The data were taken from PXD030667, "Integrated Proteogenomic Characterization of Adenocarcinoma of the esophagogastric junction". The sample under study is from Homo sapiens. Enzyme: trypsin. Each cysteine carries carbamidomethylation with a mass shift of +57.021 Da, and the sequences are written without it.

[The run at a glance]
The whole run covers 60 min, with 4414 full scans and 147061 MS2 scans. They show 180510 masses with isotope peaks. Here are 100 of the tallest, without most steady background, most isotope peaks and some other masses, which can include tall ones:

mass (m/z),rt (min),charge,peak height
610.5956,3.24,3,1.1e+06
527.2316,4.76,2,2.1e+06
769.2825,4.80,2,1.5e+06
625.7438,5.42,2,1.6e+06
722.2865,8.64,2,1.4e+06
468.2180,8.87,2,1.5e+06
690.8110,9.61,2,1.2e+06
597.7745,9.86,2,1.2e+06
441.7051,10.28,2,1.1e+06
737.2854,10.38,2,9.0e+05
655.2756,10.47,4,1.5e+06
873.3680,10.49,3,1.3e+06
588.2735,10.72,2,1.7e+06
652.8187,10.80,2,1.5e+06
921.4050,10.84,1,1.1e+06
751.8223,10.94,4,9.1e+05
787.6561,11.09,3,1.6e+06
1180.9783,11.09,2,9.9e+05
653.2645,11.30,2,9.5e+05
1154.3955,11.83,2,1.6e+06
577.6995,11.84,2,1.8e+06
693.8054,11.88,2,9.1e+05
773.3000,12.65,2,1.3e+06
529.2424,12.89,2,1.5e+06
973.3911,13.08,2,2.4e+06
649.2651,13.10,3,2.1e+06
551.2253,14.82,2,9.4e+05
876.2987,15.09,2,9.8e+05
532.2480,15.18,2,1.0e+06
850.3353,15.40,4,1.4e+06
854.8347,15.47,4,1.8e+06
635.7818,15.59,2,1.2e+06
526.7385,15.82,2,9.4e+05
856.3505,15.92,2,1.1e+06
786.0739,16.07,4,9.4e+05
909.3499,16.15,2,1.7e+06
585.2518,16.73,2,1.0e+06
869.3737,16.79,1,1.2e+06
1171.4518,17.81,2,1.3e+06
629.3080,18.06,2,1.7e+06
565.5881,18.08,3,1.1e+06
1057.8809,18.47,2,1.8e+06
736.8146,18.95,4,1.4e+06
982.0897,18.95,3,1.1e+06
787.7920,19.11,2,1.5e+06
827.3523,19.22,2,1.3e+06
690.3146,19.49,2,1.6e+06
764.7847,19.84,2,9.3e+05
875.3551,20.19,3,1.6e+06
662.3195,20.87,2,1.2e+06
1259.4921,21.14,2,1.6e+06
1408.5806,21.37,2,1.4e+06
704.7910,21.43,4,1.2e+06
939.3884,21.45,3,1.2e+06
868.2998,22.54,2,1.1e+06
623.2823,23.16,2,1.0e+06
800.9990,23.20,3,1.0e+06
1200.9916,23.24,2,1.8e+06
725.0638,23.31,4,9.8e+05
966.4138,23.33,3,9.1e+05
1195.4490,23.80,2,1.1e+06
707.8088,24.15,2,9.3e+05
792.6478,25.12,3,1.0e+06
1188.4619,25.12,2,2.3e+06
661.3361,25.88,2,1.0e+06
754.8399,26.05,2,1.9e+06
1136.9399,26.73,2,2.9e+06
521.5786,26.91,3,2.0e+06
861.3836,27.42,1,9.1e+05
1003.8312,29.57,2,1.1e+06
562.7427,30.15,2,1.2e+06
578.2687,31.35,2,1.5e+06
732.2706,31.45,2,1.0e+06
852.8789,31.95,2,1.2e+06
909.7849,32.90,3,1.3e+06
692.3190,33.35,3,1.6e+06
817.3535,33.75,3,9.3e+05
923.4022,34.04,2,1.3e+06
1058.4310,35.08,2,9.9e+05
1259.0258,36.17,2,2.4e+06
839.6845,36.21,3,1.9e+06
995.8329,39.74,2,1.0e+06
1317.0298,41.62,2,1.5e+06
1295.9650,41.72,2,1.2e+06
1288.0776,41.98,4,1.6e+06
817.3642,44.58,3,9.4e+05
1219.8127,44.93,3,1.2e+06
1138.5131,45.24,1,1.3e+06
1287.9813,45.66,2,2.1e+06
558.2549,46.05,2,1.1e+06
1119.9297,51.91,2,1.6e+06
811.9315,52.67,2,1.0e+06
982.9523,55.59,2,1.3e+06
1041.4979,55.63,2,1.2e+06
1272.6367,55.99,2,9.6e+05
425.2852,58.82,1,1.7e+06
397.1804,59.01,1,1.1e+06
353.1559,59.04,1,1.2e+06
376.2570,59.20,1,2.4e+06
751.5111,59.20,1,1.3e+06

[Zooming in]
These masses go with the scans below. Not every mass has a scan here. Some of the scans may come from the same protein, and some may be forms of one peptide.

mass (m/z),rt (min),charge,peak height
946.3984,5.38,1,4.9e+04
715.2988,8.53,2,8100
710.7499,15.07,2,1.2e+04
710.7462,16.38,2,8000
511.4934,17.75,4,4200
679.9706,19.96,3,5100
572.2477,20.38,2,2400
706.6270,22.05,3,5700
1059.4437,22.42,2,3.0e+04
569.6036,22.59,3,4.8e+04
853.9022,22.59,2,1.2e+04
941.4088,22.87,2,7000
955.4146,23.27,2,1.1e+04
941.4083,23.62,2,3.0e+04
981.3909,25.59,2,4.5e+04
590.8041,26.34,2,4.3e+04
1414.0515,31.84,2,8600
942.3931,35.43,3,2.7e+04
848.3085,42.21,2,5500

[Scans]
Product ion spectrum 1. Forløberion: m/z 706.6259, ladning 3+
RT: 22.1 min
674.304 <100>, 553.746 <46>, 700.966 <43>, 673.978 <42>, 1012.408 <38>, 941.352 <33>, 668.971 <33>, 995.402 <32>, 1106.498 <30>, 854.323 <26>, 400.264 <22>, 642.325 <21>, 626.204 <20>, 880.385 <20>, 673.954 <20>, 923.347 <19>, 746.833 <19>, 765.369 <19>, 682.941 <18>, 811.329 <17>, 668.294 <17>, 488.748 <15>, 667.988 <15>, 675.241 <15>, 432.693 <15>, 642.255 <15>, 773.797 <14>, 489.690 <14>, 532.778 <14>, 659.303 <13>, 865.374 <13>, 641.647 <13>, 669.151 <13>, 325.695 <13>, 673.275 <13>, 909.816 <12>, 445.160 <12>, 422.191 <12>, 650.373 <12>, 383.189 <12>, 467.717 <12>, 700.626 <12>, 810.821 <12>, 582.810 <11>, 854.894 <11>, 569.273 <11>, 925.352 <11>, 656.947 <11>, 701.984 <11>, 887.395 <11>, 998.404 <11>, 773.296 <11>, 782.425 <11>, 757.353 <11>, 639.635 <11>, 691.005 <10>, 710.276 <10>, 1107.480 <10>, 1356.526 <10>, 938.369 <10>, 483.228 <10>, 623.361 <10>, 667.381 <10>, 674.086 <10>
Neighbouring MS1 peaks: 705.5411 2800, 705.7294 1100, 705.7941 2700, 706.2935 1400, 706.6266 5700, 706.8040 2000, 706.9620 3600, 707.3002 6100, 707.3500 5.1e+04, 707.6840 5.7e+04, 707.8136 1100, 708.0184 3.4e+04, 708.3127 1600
Assignments:
* 383.19 = y6(2+)
* 400.26 = y3
* 422.19 = b8-H3PO4(2+)
* 553.75 = y9(2+)
* 667.38 = y6-H3PO4
* 673.98 = precursor-H3PO4(3+)
* 700.63 = precursor-H2O(3+)
* 700.97 = precursor-NH3(3+)
* 746.83 = y13(2+)
* 765.37 = y6
* 782.43 = y7-H3PO4
* 810.82 = b15-H3PO4(2+)
* 811.33 = b15-H3PO4(2+) M+1
* 854.32 = b7
* 880.39 = y7
* 923.35 = b8-H2O
* 938.37 = y16(2+)
* 941.35 = b8
* 995.40 = y17(2+)
* 1012.41 = b9
* 1106.50 = y9
Top hit: KNS(ph)TDLDSAPEDPTS(ph)PKR (0.60); alternatively KNST(ph)DLDSAPEDPTS(ph)PKR (0.25); alternatively KNS(ph)TDLDSAPEDPT(ph)SPKR (0.05)
Too few site-determining ions to place the modification firmly.
Source protein: Protein capicua homolog (CIC, Q96RK0)

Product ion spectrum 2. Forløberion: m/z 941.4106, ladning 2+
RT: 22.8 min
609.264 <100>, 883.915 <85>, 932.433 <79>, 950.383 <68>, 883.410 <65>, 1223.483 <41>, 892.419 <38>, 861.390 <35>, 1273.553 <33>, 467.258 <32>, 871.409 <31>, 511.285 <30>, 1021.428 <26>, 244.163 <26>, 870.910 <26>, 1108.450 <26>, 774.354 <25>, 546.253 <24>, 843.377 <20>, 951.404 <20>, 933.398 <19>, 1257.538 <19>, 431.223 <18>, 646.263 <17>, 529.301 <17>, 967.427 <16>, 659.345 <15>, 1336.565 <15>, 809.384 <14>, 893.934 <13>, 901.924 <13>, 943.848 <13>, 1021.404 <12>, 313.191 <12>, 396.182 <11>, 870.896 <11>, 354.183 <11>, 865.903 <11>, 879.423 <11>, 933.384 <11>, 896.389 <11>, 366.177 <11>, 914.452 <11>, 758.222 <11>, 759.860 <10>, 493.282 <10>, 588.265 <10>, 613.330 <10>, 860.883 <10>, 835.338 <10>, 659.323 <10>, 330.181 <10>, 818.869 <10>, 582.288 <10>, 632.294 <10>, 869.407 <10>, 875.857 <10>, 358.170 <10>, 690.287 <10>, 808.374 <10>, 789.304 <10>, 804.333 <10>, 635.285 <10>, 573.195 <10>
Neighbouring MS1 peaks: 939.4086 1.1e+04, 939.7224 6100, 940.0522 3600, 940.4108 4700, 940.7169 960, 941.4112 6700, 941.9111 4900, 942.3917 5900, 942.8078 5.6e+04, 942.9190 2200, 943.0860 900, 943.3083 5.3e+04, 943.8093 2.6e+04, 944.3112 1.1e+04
Assignments:
* 244.16 = y2
* 313.19 = y3-H3PO4
* 330.18 = b3
* 431.22 = b4
* 511.29 = y5-H3PO4
* 546.25 = b5
* 609.26 = y5
* 659.35 = b6
* 774.35 = b7
* 835.34 = y7-H2O
* 843.38 = b8-H2O
* 861.39 = b8
* 892.42 = precursor-H3PO4(2+)
* 932.43 = b9
* 950.38 = y8
* 1021.43 = y9
* 1108.45 = y10
* 1223.48 = y11
* 1273.55 = b12
* 1336.57 = y12
Top hit: KNSTDLDSAPEDPTS(ph)PK (0.90); alternatively KNSTDLDSAPEDPT(ph)SPK (0.05)
Too few site-determining ions to place the modification firmly.
Source protein: Protein capicua homolog (CIC, Q96RK0)

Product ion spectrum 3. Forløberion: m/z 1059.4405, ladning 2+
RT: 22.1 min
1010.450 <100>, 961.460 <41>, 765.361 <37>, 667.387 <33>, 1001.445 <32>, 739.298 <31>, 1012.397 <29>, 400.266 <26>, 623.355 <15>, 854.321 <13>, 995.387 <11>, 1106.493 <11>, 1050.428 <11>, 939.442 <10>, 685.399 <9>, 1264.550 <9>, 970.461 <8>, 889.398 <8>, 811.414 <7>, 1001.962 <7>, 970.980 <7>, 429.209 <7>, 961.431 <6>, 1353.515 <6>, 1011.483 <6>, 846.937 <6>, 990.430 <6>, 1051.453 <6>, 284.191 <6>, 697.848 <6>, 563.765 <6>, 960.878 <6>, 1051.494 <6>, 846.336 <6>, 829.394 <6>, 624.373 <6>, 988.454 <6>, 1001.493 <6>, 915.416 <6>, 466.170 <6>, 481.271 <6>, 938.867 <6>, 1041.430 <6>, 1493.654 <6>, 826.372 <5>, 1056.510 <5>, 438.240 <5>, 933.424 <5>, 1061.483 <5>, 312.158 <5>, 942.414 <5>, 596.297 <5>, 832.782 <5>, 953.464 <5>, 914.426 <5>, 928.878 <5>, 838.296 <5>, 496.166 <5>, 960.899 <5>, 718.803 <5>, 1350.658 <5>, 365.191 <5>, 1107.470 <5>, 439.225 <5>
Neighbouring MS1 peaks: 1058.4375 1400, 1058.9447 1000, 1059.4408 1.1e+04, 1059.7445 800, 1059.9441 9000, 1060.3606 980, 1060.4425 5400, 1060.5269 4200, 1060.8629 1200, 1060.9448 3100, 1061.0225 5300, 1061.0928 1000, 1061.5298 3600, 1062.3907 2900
Assignments:
* 400.27 = y3
* 667.39 = y6-H3PO4
* 697.85 = y13-H3PO4(2+)
* 739.30 = b6
* 765.36 = y6
* 854.32 = b7
* 914.43 = b9-H3PO4
* 995.39 = y17(2+)
* 1010.45 = precursor-H3PO4(2+)
* 1011.48 = b10-H3PO4
* 1012.40 = b9
* 1050.43 = precursor-H2O(2+)
* 1106.49 = y9
* 1264.55 = y11
* 1353.52 = b12
Top hit: KNS(ph)TDLDSAPEDPTS(ph)PKR (0.50); alternatively KNST(ph)DLDSAPEDPTS(ph)PKR (0.45)
Too few site-determining ions to place the modification firmly.
Source protein: Protein capicua homolog (CIC, Q96RK0)

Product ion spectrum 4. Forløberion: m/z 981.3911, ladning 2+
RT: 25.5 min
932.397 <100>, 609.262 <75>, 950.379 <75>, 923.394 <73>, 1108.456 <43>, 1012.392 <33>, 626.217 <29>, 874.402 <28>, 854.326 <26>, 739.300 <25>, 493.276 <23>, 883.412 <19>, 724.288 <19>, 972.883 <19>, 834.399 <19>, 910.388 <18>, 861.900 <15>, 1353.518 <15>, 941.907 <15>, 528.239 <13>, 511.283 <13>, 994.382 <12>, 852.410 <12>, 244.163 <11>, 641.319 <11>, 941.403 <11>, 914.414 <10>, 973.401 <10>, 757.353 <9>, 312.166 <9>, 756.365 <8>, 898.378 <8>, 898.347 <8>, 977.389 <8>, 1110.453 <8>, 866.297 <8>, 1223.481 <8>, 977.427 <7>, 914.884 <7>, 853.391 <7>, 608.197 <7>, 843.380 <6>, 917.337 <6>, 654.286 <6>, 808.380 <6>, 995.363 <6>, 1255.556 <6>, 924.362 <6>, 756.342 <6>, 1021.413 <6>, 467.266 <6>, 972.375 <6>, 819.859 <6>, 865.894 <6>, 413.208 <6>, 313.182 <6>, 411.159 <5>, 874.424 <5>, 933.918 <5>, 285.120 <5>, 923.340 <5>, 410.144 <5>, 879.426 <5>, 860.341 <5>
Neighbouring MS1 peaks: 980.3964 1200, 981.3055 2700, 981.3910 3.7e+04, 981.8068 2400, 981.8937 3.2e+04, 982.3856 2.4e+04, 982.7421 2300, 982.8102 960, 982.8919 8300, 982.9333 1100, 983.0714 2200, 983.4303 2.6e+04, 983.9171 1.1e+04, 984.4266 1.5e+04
Relative to scan 2, this peptide measures about 79.96 Da heavier. Recurring here: scan 2's y2, y5, y8, y9, y10 and y11. Shifted by that mass: that scan's b3 to 410.14, b5 to 626.22, b6 to 739.30, b7 to 854.33, b9 to 1012.39.
Assignments:
* 244.16 = y2
* 312.17 = b3-H3PO4
* 313.18 = y3-H3PO4
* 410.14 = b3
* 411.16 = y3
* 413.21 = b4-H3PO4
* 511.28 = y5-H3PO4
* 528.24 = b5-H3PO4
* 608.20 = b5-H2O
* 609.26 = y5
* 626.22 = b5
* 641.32 = b6-H3PO4
* 724.29 = y6
* 739.30 = b6
* 756.34 = b7-H3PO4
* 843.38 = b8-H3PO4
* 852.41 = y8-H3PO4
* 854.33 = b7
* 914.41 = b9-H3PO4
* 917.34 = y16(2+)
* 923.34 = b8-H2O
* 932.40 = precursor-H3PO4(2+)
* 950.38 = y8
* 972.38 = precursor-H2O(2+)
* 972.88 = precursor-NH3(2+)
* 994.38 = b9-H2O
* 995.36 = b9-NH3
* 1012.39 = b9
* 1021.41 = y9
* 1108.46 = y10
* 1223.48 = y11
* 1255.56 = b12-H3PO4
* 1353.52 = b12
Top hit: KNS(ph)TDLDSAPEDPTS(ph)PK (0.85); alternatively KNS(ph)TDLDSAPEDPT(ph)SPK (0.05); alternatively KNST(ph)DLDSAPEDPTS(ph)PK (0.05)
Too few site-determining ions to place the modification firmly.
Source protein: Protein capicua homolog (CIC, Q96RK0)

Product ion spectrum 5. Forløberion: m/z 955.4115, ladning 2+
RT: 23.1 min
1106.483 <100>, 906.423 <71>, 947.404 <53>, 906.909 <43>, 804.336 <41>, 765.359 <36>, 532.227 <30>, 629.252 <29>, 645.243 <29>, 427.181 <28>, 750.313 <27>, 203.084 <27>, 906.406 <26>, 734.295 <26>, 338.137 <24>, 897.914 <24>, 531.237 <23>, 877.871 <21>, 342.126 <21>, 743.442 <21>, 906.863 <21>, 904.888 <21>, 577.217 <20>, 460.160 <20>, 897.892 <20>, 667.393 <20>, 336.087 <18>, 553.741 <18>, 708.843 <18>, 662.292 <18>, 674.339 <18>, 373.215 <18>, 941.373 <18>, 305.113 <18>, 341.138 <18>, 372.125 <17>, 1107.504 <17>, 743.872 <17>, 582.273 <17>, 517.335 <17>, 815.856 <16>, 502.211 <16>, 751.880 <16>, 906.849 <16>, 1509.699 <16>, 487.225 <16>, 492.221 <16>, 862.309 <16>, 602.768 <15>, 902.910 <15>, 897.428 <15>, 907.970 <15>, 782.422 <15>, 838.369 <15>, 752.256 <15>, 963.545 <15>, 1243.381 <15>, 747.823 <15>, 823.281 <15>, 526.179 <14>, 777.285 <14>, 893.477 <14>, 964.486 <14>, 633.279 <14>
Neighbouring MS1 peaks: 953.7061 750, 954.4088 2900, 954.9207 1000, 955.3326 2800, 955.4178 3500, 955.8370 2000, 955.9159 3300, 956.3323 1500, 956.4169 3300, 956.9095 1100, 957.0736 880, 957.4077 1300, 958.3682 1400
Assignments:
* 342.13 = int(PED)
* 531.24 = b5
* 553.74 = y9(2+)
* 667.39 = y6-H3PO4
* 765.36 = y6
* 782.42 = y7-H3PO4
* 804.34 = b8
* 906.42 = precursor-H3PO4(2+)
* 1106.48 = y9
* 1509.70 = y14-H3PO4
Top hit: NSTDLDSAPEDPTS(ph)PKR (0.80); alternatively NSTDLDSAPEDPT(ph)SPKR (0.10)
Too few site-determining ions to place the modification firmly.
Source protein: Protein capicua homolog (CIC, Q96RK0)

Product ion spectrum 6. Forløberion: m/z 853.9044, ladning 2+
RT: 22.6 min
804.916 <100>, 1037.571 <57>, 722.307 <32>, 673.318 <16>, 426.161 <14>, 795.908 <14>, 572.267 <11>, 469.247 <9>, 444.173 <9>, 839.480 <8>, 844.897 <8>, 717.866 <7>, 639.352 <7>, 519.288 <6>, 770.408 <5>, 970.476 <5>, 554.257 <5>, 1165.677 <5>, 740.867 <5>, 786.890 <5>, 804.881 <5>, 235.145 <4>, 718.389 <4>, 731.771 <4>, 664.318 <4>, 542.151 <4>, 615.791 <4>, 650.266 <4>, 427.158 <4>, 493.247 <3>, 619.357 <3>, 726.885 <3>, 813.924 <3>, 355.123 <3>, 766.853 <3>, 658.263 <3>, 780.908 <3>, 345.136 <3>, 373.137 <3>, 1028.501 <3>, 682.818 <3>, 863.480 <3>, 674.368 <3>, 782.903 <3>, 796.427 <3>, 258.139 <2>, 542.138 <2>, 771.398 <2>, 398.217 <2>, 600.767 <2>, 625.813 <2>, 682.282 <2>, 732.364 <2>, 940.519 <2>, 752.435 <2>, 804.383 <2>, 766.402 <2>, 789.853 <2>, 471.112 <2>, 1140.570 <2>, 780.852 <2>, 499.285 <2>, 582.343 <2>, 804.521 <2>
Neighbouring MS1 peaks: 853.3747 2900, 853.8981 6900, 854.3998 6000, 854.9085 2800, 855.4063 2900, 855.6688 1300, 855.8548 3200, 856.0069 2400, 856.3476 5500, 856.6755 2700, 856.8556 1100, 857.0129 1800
Assignments:
* 373.14 = b4-H3PO4
* 398.22 = y4
* 426.16 = b8-NH3(2+)
* 444.17 = b5-H3PO4
* 469.25 = y5
* 471.11 = b4
* 519.29 = y11(2+)
* 542.15 = b5
* 572.27 = b6-H3PO4
* 582.34 = y6
* 639.35 = y7
* 674.37 = y14-H2O(2+)
* 718.39 = y15-NH3(2+)
* 726.89 = y15(2+)
* 752.44 = y8
* 770.41 = y16(2+)
* 780.85 = b16(2+)
* 804.92 = precursor-H3PO4(2+)
* 839.48 = y9
* 844.90 = precursor-H2O(2+)
* 940.52 = y10
* 970.48 = b10-H3PO4
* 1037.57 = y11
* 1140.57 = b12-H3PO4
* 1165.68 = y12
Top hit: S(ph)SSEAKPTSLGLAGGHK (0.90); alternatively SS(ph)SEAKPTSLGLAGGHK (0.05)
Too few site-determining ions to place the modification firmly.
Source protein: Protein capicua homolog (CIC, Q96RK0)

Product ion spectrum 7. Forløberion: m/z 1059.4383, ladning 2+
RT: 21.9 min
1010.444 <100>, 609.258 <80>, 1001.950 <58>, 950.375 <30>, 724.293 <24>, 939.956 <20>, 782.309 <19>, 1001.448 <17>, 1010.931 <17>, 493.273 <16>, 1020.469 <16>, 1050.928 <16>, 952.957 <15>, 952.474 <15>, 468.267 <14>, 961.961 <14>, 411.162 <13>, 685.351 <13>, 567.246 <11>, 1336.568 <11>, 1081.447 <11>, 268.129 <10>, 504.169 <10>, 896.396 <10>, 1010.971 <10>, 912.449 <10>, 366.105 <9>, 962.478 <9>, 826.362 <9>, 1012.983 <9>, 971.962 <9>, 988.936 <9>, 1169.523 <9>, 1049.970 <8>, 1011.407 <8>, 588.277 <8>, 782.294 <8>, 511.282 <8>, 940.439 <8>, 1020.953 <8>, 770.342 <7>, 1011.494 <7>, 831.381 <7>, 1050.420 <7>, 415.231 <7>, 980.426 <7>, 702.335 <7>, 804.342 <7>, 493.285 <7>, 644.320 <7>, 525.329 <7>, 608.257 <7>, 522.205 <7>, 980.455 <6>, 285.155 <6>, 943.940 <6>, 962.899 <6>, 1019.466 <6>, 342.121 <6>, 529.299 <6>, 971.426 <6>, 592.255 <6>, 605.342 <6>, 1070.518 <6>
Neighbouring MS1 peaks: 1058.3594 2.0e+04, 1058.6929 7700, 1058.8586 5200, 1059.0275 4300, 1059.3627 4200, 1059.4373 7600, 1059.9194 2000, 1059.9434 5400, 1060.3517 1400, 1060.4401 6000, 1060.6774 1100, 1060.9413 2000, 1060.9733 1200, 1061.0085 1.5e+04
Against scan 4, the neutral mass is about 156.09 Da heavier. Recurring here: that scan's y3, y5, y6 and y8. Shifted by that mass: scan 4's b5 to 782.31 (b6 here).
Assignments:
* 366.11 = int(PTS(ph))
* 411.16 = y3
* 468.27 = b4-H3PO4
* 511.28 = y5-H3PO4
* 609.26 = y5
* 724.29 = y6
* 782.31 = b6
* 912.45 = b8-H3PO4
* 950.38 = y8
* 1010.44 = b8
* 1050.42 = precursor-H2O(2+)
* 1050.93 = precursor-NH3(2+)
* 1070.52 = b10-H3PO4
* 1336.57 = y12
Top hit: RKNS(ph)TDLDSAPEDPTS(ph)PK (0.80); alternatively RKNST(ph)DLDSAPEDPTS(ph)PK (0.05)
Too few site-determining ions to place the modification firmly.
Source protein: Protein capicua homolog (CIC, Q96RK0)

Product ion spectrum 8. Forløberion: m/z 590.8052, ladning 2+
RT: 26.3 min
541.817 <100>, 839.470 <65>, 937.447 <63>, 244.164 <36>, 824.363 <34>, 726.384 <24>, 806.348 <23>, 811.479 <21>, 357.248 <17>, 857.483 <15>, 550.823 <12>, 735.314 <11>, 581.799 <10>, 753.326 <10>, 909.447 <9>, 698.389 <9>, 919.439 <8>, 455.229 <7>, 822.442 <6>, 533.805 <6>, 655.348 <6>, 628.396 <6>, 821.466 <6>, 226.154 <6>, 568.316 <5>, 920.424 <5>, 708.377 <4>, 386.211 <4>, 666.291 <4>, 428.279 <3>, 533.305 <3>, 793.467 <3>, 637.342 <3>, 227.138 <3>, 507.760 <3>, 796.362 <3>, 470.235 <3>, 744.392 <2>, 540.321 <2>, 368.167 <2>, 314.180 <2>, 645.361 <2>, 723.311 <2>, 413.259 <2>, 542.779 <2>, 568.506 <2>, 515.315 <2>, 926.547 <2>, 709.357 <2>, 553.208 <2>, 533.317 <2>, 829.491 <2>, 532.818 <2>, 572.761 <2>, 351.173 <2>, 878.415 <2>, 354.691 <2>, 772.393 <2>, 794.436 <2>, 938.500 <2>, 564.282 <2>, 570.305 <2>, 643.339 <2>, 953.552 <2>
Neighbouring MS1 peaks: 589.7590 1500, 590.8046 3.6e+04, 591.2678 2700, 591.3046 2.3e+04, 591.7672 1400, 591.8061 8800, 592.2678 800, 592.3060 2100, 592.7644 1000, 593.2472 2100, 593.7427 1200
Assignments:
* 226.15 = y2-H2O
* 227.14 = y2-NH3
* 244.16 = y2
* 357.25 = y3
* 368.17 = b6-H2O(2+)
* 386.21 = b3
* 428.28 = y4
* 455.23 = b4-H3PO4
* 515.32 = y5
* 541.82 = precursor-H3PO4(2+)
* 553.21 = b4
* 568.32 = b5-H3PO4
* 581.80 = precursor-H2O(2+)
* 628.40 = y6
* 655.35 = b6-H3PO4
* 666.29 = b5
* 726.38 = b7-H3PO4
* 735.31 = b6-H2O
* 753.33 = b6
* 796.36 = a7
* 806.35 = b7-H2O
* 824.36 = b7
* 839.47 = b8-H3PO4
* 909.45 = a8
* 919.44 = b8-H2O
* 920.42 = b8-NH3
* 937.45 = b8
Top hit: RTQS(ph)LSALPK (0.98)
Source protein: Protein capicua homolog (CIC, Q96RK0)

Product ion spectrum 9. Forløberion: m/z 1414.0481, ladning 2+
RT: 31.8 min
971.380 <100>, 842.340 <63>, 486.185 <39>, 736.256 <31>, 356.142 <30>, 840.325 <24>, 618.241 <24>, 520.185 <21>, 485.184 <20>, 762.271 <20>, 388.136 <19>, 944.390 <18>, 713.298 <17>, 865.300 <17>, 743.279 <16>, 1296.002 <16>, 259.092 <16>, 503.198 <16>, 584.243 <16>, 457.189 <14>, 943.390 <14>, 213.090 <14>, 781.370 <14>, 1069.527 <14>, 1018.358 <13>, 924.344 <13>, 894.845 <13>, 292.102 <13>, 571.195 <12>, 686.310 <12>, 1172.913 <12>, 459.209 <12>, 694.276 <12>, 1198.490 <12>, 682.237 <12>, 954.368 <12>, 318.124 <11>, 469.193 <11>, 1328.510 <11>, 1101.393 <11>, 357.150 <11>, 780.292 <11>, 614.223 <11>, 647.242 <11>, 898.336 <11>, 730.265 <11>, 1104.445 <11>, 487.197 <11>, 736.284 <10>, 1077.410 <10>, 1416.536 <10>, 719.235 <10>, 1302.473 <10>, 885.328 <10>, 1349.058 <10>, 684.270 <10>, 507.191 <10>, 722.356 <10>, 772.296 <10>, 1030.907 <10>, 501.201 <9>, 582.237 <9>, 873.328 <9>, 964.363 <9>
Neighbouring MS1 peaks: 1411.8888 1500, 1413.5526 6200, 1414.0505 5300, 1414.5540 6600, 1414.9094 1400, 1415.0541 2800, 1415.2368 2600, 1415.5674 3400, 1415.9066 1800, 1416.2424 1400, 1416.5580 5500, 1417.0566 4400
Assignments: none
Top hit: unknown

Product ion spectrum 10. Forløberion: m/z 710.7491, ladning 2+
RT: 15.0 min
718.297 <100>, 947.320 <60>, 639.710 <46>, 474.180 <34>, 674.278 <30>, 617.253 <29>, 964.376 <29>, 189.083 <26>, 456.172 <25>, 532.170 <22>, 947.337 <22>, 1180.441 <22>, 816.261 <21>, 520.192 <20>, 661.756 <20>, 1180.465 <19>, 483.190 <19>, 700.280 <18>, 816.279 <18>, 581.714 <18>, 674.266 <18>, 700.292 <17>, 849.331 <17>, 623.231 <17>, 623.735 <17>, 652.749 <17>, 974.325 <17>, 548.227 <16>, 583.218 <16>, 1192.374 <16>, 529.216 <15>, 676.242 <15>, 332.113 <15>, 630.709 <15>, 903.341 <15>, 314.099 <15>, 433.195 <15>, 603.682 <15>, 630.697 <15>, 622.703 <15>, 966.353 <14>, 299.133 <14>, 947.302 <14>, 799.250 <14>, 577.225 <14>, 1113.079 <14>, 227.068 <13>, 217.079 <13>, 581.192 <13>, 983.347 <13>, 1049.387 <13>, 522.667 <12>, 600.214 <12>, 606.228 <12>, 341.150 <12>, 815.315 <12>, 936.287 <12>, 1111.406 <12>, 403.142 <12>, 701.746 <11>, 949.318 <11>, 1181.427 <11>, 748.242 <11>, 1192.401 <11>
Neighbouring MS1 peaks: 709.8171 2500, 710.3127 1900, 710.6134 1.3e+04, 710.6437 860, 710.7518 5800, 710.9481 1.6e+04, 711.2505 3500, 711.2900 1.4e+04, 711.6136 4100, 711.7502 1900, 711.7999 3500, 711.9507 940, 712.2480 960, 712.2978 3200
Assignments:
* 341.15 = b4-H2O
* 403.14 = int(ASED)
* 456.17 = b5-H2O
* 474.18 = b5
* 522.67 = y8-H2O(2+)
* 548.23 = y4
* 617.25 = y5-H3PO4
* 630.71 = y10-H2O(2+)
* 639.71 = y10(2+)
* 661.76 = precursor-H3PO4(2+)
* 701.75 = precursor-H2O(2+)
* 718.30 = y6-H3PO4
* 799.25 = y6-NH3
* 816.28 = y6
* 849.33 = y7-H3PO4
* 947.32 = y7
* 964.38 = y8-H3PO4
* 1180.44 = y10-H3PO4
Top hit: AASEDMTS(ph)DEER (0.98)
Source protein: Protein capicua homolog (CIC, Q96RK0)

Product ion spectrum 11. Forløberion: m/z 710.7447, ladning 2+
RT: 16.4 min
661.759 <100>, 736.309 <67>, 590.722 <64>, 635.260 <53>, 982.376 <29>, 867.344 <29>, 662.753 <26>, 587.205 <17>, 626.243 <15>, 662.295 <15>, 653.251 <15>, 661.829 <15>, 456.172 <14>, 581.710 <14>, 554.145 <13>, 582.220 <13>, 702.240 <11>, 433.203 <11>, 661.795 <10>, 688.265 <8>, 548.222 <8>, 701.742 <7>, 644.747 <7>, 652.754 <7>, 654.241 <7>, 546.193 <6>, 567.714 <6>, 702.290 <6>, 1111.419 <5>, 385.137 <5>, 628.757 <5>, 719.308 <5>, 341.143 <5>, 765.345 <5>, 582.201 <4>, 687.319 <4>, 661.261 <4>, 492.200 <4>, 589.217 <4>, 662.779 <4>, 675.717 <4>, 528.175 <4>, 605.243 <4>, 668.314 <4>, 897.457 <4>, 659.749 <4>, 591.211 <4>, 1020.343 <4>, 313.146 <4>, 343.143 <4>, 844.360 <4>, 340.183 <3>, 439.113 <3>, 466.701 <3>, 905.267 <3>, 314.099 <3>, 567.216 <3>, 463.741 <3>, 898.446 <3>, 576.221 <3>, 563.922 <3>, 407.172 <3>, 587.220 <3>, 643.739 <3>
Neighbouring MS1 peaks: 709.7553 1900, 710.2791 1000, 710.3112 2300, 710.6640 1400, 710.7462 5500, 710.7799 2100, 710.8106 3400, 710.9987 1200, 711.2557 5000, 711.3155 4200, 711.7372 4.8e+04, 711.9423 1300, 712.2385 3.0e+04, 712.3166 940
Assignments:
* 341.14 = b4-H3PO4
* 433.20 = y3
* 456.17 = b5-H3PO4
* 548.22 = y4
* 554.15 = b5
* 590.72 = y10-H3PO4(2+)
* 626.24 = y11-H3PO4(2+)
* 635.26 = y5
* 661.76 = precursor-H3PO4(2+)
* 688.27 = b7-H3PO4
* 701.74 = precursor-H2O(2+)
* 702.24 = precursor-NH3(2+)
* 736.31 = y6
* 867.34 = y7
* 982.38 = y8
* 1111.42 = y9
Top hit: AAS(ph)EDMTSDEER (0.99)
Source protein: Protein capicua homolog (CIC, Q96RK0)

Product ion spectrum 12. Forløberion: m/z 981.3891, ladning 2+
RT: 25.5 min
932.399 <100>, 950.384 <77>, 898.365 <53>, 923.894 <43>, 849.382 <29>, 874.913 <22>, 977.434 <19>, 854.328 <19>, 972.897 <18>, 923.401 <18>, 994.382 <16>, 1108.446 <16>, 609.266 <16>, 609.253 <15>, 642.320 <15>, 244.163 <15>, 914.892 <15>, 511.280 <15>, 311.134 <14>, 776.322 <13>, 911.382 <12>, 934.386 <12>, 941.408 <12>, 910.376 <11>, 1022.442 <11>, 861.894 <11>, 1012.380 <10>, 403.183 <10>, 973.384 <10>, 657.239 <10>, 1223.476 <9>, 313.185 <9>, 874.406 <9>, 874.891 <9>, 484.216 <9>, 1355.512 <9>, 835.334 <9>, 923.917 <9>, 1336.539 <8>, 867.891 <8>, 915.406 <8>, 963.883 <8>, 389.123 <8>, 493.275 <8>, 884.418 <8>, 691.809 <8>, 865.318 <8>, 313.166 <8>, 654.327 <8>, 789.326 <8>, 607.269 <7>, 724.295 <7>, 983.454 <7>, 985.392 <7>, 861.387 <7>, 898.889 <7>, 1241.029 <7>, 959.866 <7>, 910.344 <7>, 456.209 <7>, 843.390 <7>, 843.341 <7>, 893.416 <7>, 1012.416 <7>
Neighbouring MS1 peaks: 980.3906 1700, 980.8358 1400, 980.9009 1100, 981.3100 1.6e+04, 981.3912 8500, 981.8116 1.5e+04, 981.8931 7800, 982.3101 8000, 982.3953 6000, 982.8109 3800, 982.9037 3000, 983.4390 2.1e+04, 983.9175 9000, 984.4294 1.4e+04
Same precursor as scan 4 and at about the same time. A modification may sit on another residue here, which would move the fragments between the two sites. The peaks in common include that scan's b7, y2, y5, y6, y8, y10 and y11.
Assignments:
* 244.16 = y2
* 313.19 = y3-H3PO4
* 511.28 = y5-H3PO4
* 609.27 = y5
* 724.30 = y6
* 776.32 = b14(2+)
* 835.33 = y7-H2O
* 843.39 = b8-H3PO4
* 854.33 = b7
* 932.40 = precursor-H3PO4(2+)
* 950.38 = y8
* 972.90 = precursor-NH3(2+)
* 994.38 = b9-H2O
* 1012.42 = b9
* 1108.45 = y10
* 1223.48 = y11
Top hit: KNST(ph)DLDSAPEDPTS(ph)PK (0.55); alternatively KNS(ph)TDLDSAPEDPTS(ph)PK (0.35)
Too few site-determining ions to place the modification firmly.
Source protein: Protein capicua homolog (CIC, Q96RK0)

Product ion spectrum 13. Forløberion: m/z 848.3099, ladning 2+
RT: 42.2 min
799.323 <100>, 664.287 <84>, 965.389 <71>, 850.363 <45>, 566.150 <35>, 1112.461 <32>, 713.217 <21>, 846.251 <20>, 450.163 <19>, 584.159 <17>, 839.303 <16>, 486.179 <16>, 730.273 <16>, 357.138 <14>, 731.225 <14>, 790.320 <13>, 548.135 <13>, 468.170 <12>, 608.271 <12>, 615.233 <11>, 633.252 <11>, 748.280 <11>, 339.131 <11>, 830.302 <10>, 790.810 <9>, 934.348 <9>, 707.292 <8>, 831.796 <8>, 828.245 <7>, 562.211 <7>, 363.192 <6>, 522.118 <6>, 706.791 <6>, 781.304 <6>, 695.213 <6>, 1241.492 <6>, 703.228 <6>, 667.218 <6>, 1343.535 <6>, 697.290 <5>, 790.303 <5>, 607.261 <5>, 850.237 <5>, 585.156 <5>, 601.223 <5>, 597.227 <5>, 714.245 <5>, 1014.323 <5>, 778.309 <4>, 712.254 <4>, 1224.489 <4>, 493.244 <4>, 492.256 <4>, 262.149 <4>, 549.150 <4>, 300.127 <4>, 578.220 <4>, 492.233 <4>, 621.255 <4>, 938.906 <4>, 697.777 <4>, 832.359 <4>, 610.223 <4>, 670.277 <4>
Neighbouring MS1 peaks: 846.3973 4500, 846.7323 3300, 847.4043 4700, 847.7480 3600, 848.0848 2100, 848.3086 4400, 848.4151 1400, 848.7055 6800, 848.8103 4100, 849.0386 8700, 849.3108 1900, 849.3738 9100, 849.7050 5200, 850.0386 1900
Assignments:
* 262.15 = y2
* 357.14 = b4-H3PO4
* 363.19 = y3
* 486.18 = b5-H3PO4
* 492.23 = y4
* 566.15 = b5-H2O
* 578.22 = int(EFDW)
* 584.16 = b5
* 607.26 = y5
* 621.26 = y10(2+)
* 633.25 = b6-H3PO4
* 664.29 = y6
* 703.23 = a6
* 713.22 = b6-H2O
* 731.23 = b6
* 748.28 = b7-H3PO4
* 799.32 = precursor-H3PO4(2+)
* 828.25 = b7-H2O
* 832.36 = y7-H2O
* 839.30 = precursor-H2O(2+)
* 846.25 = b7
* 850.36 = y7
* 934.35 = b8-H3PO4
* 965.39 = y8
* 1014.32 = b8-H2O
* 1112.46 = y9
* 1224.49 = y10-NH3
* 1241.49 = y10
Top hit: EGS(ph)TEFDWGDETSR (0.80); alternatively EGST(ph)EFDWGDETSR (0.20)
Too few site-determining ions to place the modification firmly.
Source protein: Protein capicua homolog (CIC, Q96RK0)

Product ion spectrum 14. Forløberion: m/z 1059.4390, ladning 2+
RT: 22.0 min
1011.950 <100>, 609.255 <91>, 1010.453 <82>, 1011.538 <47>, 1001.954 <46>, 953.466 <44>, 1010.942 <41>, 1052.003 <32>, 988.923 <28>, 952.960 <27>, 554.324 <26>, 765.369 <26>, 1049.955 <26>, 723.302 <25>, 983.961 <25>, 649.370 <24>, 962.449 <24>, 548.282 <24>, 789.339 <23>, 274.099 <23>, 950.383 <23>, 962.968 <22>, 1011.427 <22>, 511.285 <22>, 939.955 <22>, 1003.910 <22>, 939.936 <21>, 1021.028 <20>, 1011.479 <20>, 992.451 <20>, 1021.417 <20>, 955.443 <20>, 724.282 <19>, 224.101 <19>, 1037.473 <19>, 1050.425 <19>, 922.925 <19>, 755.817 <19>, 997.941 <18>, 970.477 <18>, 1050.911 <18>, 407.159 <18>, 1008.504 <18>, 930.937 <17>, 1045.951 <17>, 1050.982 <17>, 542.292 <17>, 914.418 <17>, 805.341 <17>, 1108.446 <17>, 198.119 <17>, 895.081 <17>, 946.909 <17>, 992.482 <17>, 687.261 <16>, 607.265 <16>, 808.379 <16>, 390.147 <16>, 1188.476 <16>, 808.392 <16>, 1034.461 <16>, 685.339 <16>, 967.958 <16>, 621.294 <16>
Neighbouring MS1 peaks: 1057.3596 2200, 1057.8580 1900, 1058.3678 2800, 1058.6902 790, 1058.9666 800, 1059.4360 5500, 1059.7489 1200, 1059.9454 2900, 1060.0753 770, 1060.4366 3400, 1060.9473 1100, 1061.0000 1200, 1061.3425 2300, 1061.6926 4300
Assignments:
* 511.29 = y5-H3PO4
* 609.26 = y5
* 724.28 = y6
* 950.38 = y8
* 1010.45 = precursor-H3PO4(2+)
* 1021.42 = y9
* 1050.43 = precursor-H2O(2+)
* 1050.91 = precursor-NH3(2+)
* 1108.45 = y10
Top hit: RKNS(ph)TDLDSAPEDPTS(ph)PK (0.35); alternatively RKNST(ph)DLDSAPEDPTS(ph)PK (0.30); alternatively RKNSTDLDS(ph)APEDPTS(ph)PK (0.10); alternatively RKNS(ph)TDLDSAPEDPT(ph)SPK (0.05)
Too few site-determining ions to place the modification firmly.
Source protein: Protein capicua homolog (CIC, Q96RK0), if the peptide is right

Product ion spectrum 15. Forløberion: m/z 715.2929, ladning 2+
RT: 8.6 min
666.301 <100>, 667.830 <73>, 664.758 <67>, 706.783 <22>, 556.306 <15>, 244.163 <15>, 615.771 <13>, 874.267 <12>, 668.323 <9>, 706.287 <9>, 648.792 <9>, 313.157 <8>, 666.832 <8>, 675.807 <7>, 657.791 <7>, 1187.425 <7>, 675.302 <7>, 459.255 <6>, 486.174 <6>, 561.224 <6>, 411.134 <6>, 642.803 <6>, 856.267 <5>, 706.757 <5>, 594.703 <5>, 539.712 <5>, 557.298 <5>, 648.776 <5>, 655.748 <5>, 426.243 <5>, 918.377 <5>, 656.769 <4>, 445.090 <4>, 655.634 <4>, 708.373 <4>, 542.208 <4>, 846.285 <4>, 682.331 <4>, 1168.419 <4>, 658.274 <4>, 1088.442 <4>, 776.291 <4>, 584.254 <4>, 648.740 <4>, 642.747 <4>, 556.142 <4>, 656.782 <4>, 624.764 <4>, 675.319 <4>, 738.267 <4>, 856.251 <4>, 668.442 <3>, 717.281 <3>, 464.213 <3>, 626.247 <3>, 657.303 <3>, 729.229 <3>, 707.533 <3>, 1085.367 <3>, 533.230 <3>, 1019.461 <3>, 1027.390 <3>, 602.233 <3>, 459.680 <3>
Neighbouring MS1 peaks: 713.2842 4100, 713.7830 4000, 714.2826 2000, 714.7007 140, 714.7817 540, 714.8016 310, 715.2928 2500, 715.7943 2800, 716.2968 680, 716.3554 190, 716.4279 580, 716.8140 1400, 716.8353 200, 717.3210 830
Assignments:
* 244.16 = y2
* 313.16 = b3-H3PO4
* 411.13 = b3
* 459.26 = y4
* 486.17 = b8(2+)
* 556.31 = y5
* 666.30 = precursor-H3PO4(2+)
* 668.32 = y6-NH3
* 706.29 = precursor-H2O(2+)
* 706.78 = precursor-NH3(2+)
* 776.29 = b7-H3PO4
* 856.27 = b7-H2O
* 874.27 = b7
* 1019.46 = y9
* 1085.37 = b9
* 1088.44 = b10-H3PO4
* 1168.42 = b10-H2O
Top hit: RS(ph)SCSSEPNTPK (0.45); alternatively RSS(ph)CSSEPNTPK (0.30); alternatively RSSCS(ph)SEPNTPK (0.10)
Too few site-determining ions to place the modification firmly.
Source protein: Protein capicua homolog (CIC, Q96RK0)

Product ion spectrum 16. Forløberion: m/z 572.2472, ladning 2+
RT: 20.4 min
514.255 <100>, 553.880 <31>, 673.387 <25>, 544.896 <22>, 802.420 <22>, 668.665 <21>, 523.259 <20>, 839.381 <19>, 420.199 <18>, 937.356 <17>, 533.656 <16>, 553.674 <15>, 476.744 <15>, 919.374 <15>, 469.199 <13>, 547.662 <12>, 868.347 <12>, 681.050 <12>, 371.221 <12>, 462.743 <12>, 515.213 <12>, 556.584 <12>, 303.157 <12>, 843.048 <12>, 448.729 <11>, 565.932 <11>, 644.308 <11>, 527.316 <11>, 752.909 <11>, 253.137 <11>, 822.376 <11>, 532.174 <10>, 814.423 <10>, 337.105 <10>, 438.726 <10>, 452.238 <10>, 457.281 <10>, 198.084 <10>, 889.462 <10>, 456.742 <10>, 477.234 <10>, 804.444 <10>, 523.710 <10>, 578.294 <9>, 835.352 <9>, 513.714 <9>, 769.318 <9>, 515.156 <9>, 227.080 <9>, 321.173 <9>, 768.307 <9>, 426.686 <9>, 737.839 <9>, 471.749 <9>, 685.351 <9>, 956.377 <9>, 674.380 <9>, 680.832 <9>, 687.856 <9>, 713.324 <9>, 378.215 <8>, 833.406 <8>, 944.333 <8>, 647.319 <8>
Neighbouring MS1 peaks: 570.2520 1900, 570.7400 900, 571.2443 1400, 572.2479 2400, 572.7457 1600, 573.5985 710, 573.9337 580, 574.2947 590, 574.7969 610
Assignments:
* 523.26 = precursor-H3PO4(2+)
* 673.39 = y7
* 802.42 = y8
* 868.35 = b8
* 889.46 = y9
* 937.36 = b9-H2O
Top hit: S(ph)SSEAKPTSLG (0.40); alternatively SS(ph)SEAKPTSLG (0.35)
Too few site-determining ions to place the modification firmly.
Source protein: Protein capicua homolog (CIC, Q96RK0), if the peptide is right

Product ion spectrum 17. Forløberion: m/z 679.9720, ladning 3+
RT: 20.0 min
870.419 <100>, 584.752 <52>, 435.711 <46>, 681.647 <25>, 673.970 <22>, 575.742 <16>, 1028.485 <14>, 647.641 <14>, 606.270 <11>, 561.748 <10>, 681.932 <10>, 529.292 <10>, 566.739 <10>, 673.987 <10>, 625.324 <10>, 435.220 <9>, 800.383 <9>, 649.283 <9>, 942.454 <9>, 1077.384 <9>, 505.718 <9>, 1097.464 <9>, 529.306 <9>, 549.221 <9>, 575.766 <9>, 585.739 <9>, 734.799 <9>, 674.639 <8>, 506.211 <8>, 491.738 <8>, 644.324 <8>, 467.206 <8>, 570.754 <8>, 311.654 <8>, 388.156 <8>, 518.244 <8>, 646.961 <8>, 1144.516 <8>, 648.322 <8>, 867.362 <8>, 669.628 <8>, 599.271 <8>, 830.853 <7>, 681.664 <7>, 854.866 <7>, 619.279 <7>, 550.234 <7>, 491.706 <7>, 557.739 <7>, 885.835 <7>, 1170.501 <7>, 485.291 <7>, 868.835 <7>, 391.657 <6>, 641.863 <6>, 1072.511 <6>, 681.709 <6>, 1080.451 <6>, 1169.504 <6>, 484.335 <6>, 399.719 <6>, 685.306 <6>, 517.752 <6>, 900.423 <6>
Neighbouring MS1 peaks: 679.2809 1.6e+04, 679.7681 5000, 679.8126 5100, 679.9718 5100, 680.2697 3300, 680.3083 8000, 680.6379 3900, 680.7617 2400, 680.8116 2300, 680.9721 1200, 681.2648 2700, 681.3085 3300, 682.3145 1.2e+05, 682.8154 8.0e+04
Assignments:
* 435.71 = y8(2+)
* 505.72 = b8(2+)
* 529.29 = y5
* 549.22 = b4-NH3
* 575.74 = b10-H2O(2+)
* 584.75 = b10(2+)
* 644.32 = y6
* 649.28 = b5-H2O
* 673.97 = precursor-H2O(3+)
* 870.42 = y8
* 1028.49 = y10
* 1097.46 = b9
Top hit: RKNS(ph)TDLDSAPEDPTSPK (0.65); alternatively RKNST(ph)DLDSAPEDPTSPK (0.25)
Too few site-determining ions to place the modification firmly.
Source protein: Protein capicua homolog (CIC, Q96RK0)

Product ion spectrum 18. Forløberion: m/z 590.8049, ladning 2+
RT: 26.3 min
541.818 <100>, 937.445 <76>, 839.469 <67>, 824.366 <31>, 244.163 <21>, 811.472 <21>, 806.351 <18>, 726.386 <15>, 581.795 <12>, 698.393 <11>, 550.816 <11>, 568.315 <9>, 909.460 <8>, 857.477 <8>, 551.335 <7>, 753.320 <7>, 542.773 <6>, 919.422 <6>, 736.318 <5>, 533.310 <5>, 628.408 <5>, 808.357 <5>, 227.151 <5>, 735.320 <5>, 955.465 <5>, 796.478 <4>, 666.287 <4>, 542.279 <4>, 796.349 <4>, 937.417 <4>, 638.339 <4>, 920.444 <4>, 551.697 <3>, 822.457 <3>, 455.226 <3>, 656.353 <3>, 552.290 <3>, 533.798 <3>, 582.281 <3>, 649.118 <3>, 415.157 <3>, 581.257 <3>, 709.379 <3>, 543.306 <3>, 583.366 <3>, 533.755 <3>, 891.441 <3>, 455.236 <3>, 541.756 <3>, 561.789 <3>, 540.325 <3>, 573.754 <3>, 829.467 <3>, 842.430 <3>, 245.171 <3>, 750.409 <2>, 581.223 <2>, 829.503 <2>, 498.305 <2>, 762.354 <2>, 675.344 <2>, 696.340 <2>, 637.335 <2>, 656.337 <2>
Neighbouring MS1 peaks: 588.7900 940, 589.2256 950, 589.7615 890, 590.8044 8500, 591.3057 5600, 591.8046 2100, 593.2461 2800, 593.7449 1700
Same precursor as scan 8 and at about the same time. The peaks in common include that scan's b5, b6, b7, b8, y2 and y6.
Assignments:
* 244.16 = y2
* 455.24 = b4-H3PO4
* 541.82 = precursor-H3PO4(2+)
* 568.32 = b5-H3PO4
* 581.80 = precursor-H2O(2+)
* 582.28 = precursor-NH3(2+)
* 628.41 = y6
* 666.29 = b5
* 726.39 = b7-H3PO4
* 735.32 = b6-H2O
* 753.32 = b6
* 806.35 = b7-H2O
* 824.37 = b7
* 839.47 = b8-H3PO4
* 919.42 = b8-H2O
* 937.45 = b8
Top hit: RTQS(ph)LSALPK (0.80); alternatively RT(ph)QSLSALPK (0.20)
Too few site-determining ions to place the modification firmly.
Source protein: Protein capicua homolog (CIC, Q96RK0)

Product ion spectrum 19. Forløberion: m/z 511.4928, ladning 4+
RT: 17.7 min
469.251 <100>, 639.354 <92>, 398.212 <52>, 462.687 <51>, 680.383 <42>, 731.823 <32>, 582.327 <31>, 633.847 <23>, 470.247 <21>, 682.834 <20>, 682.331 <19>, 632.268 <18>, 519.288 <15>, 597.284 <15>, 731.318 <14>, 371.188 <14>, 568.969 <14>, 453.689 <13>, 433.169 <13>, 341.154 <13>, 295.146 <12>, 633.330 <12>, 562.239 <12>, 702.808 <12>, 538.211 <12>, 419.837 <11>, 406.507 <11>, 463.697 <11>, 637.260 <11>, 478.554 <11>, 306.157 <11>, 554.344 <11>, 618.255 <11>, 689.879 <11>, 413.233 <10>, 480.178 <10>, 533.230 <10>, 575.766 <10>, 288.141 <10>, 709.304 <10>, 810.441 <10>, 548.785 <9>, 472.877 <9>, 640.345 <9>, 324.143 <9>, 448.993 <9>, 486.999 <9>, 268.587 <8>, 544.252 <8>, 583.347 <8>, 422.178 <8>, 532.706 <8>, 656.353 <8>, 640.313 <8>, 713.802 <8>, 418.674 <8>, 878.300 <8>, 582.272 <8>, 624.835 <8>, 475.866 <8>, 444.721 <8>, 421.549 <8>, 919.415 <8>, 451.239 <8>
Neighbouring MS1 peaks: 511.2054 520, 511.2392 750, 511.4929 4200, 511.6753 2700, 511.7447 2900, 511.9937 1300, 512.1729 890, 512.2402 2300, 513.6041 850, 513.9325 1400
Assignments:
* 398.21 = y4
* 469.25 = y5
* 487.00 = precursor-H3PO4(4+)
* 519.29 = y11(2+)
* 582.33 = y6
* 597.28 = b11-H3PO4(2+)
* 637.26 = b11-H2O(2+)
* 639.35 = y7
* 682.33 = b13-H3PO4(2+)
* 682.83 = b13-H3PO4(2+) M+1
* 702.81 = b12(2+)
* 731.32 = b13(2+)
* 878.30 = b7
Top hit: KKS(ph)S(ph)SEAKPTSLGLAGGHK (0.30); alternatively KKSS(ph)S(ph)EAKPTSLGLAGGHK (0.30); alternatively KKS(ph)SS(ph)EAKPTSLGLAGGHK (0.30)
Too few site-determining ions to place the modification firmly.
Source protein: Protein capicua homolog (CIC, Q96RK0)

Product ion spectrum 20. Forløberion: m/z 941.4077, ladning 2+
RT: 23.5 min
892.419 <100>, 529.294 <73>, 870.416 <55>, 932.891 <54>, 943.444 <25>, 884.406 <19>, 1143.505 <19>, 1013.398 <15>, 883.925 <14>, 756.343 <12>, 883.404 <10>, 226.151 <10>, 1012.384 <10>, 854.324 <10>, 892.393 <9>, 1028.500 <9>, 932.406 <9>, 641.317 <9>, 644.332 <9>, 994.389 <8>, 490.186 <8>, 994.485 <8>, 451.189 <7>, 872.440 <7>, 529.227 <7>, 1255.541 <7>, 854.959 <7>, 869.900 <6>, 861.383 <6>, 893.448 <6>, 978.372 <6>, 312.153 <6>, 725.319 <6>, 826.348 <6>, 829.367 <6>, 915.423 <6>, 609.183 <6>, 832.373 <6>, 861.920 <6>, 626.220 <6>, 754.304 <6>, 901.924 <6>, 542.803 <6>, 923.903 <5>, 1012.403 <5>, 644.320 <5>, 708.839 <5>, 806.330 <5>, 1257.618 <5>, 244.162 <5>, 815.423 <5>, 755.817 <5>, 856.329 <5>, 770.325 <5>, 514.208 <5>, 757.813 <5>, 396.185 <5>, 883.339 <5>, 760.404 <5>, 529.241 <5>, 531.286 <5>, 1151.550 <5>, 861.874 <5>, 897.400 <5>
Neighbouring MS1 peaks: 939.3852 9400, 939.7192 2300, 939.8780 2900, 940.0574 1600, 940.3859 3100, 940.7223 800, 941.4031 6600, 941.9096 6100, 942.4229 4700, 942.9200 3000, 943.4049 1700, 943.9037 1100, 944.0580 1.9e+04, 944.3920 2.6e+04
Compared with scan 4, the neutral mass is about 79.97 Da lighter. Recurring here: that scan's b5, b7, b9 and y2. Moved by the same mass: scan 4's y5 to 529.29, y6 to 644.32, y8 to 870.42, y10 to 1028.50, y11 to 1143.51.
Assignments:
* 226.15 = y2-H2O
* 244.16 = y2
* 529.29 = y5
* 609.18 = b5-NH3
* 626.22 = b5
* 641.32 = b6-H3PO4
* 644.32 = y6
* 756.34 = b7-H3PO4
* 854.32 = b7
* 870.42 = y8
* 892.42 = precursor-H3PO4(2+)
* 932.41 = precursor-H2O(2+)
* 932.89 = precursor-NH3(2+)
* 994.39 = b9-H2O
* 1012.40 = b9
* 1028.50 = y10
* 1143.51 = y11
* 1255.54 = b12-H3PO4
Top hit: KNS(ph)TDLDSAPEDPTSPK (0.55); alternatively KNST(ph)DLDSAPEDPTSPK (0.35)
Too few site-determining ions to place the modification firmly.
Source protein: Protein capicua homolog (CIC, Q96RK0)

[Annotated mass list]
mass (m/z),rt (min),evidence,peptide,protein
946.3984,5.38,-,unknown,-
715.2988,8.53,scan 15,RS(ph)SCSSEPNTPK (site uncertain),CIC
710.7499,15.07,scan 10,AASEDMTS(ph)DEER,CIC
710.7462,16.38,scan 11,AAS(ph)EDMTSDEER,CIC
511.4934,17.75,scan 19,KKS(ph)S(ph)SEAKPTSLGLAGGHK (site uncertain),CIC
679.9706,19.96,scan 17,RKNS(ph)TDLDSAPEDPTSPK (site uncertain),CIC
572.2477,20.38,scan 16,S(ph)SSEAKPTSLG (only a guess),"CIC, if the peptide is right"
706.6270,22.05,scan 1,KNS(ph)TDLDSAPEDPTS(ph)PKR (site uncertain),CIC
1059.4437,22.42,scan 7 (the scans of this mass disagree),RKNS(ph)TDLDSAPEDPTS(ph)PK (site uncertain),CIC
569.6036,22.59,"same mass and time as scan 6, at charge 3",S(ph)SSEAKPTSLGLAGGHK (site uncertain),CIC
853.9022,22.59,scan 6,S(ph)SSEAKPTSLGLAGGHK (site uncertain),CIC
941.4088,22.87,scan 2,KNSTDLDSAPEDPTS(ph)PK (site uncertain),CIC
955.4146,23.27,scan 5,NSTDLDSAPEDPTS(ph)PKR (site uncertain),CIC
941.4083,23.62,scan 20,KNS(ph)TDLDSAPEDPTSPK (site uncertain),CIC
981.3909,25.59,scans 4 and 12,KNS(ph)TDLDSAPEDPTS(ph)PK (site uncertain),CIC
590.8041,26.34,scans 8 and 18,RTQS(ph)LSALPK,CIC
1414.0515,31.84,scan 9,unknown,-
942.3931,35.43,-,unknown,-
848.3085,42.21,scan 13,EGS(ph)TEFDWGDETSR (site uncertain),CIC

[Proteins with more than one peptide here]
- Scans 1, 2, 3, 4, 5, 6, 7, 8, 10, 11, 12, 13, 15, 17, 18, 19 and 20: 10 peptides of Protein capicua homolog (CIC, Q96RK0). These scans cover residues 553-566, 1079-1088, 1184-1202, 1338-1349, 2303-2321 and 2326-2337 of its 2517 residues. Scans 14 and 16 may belong here too.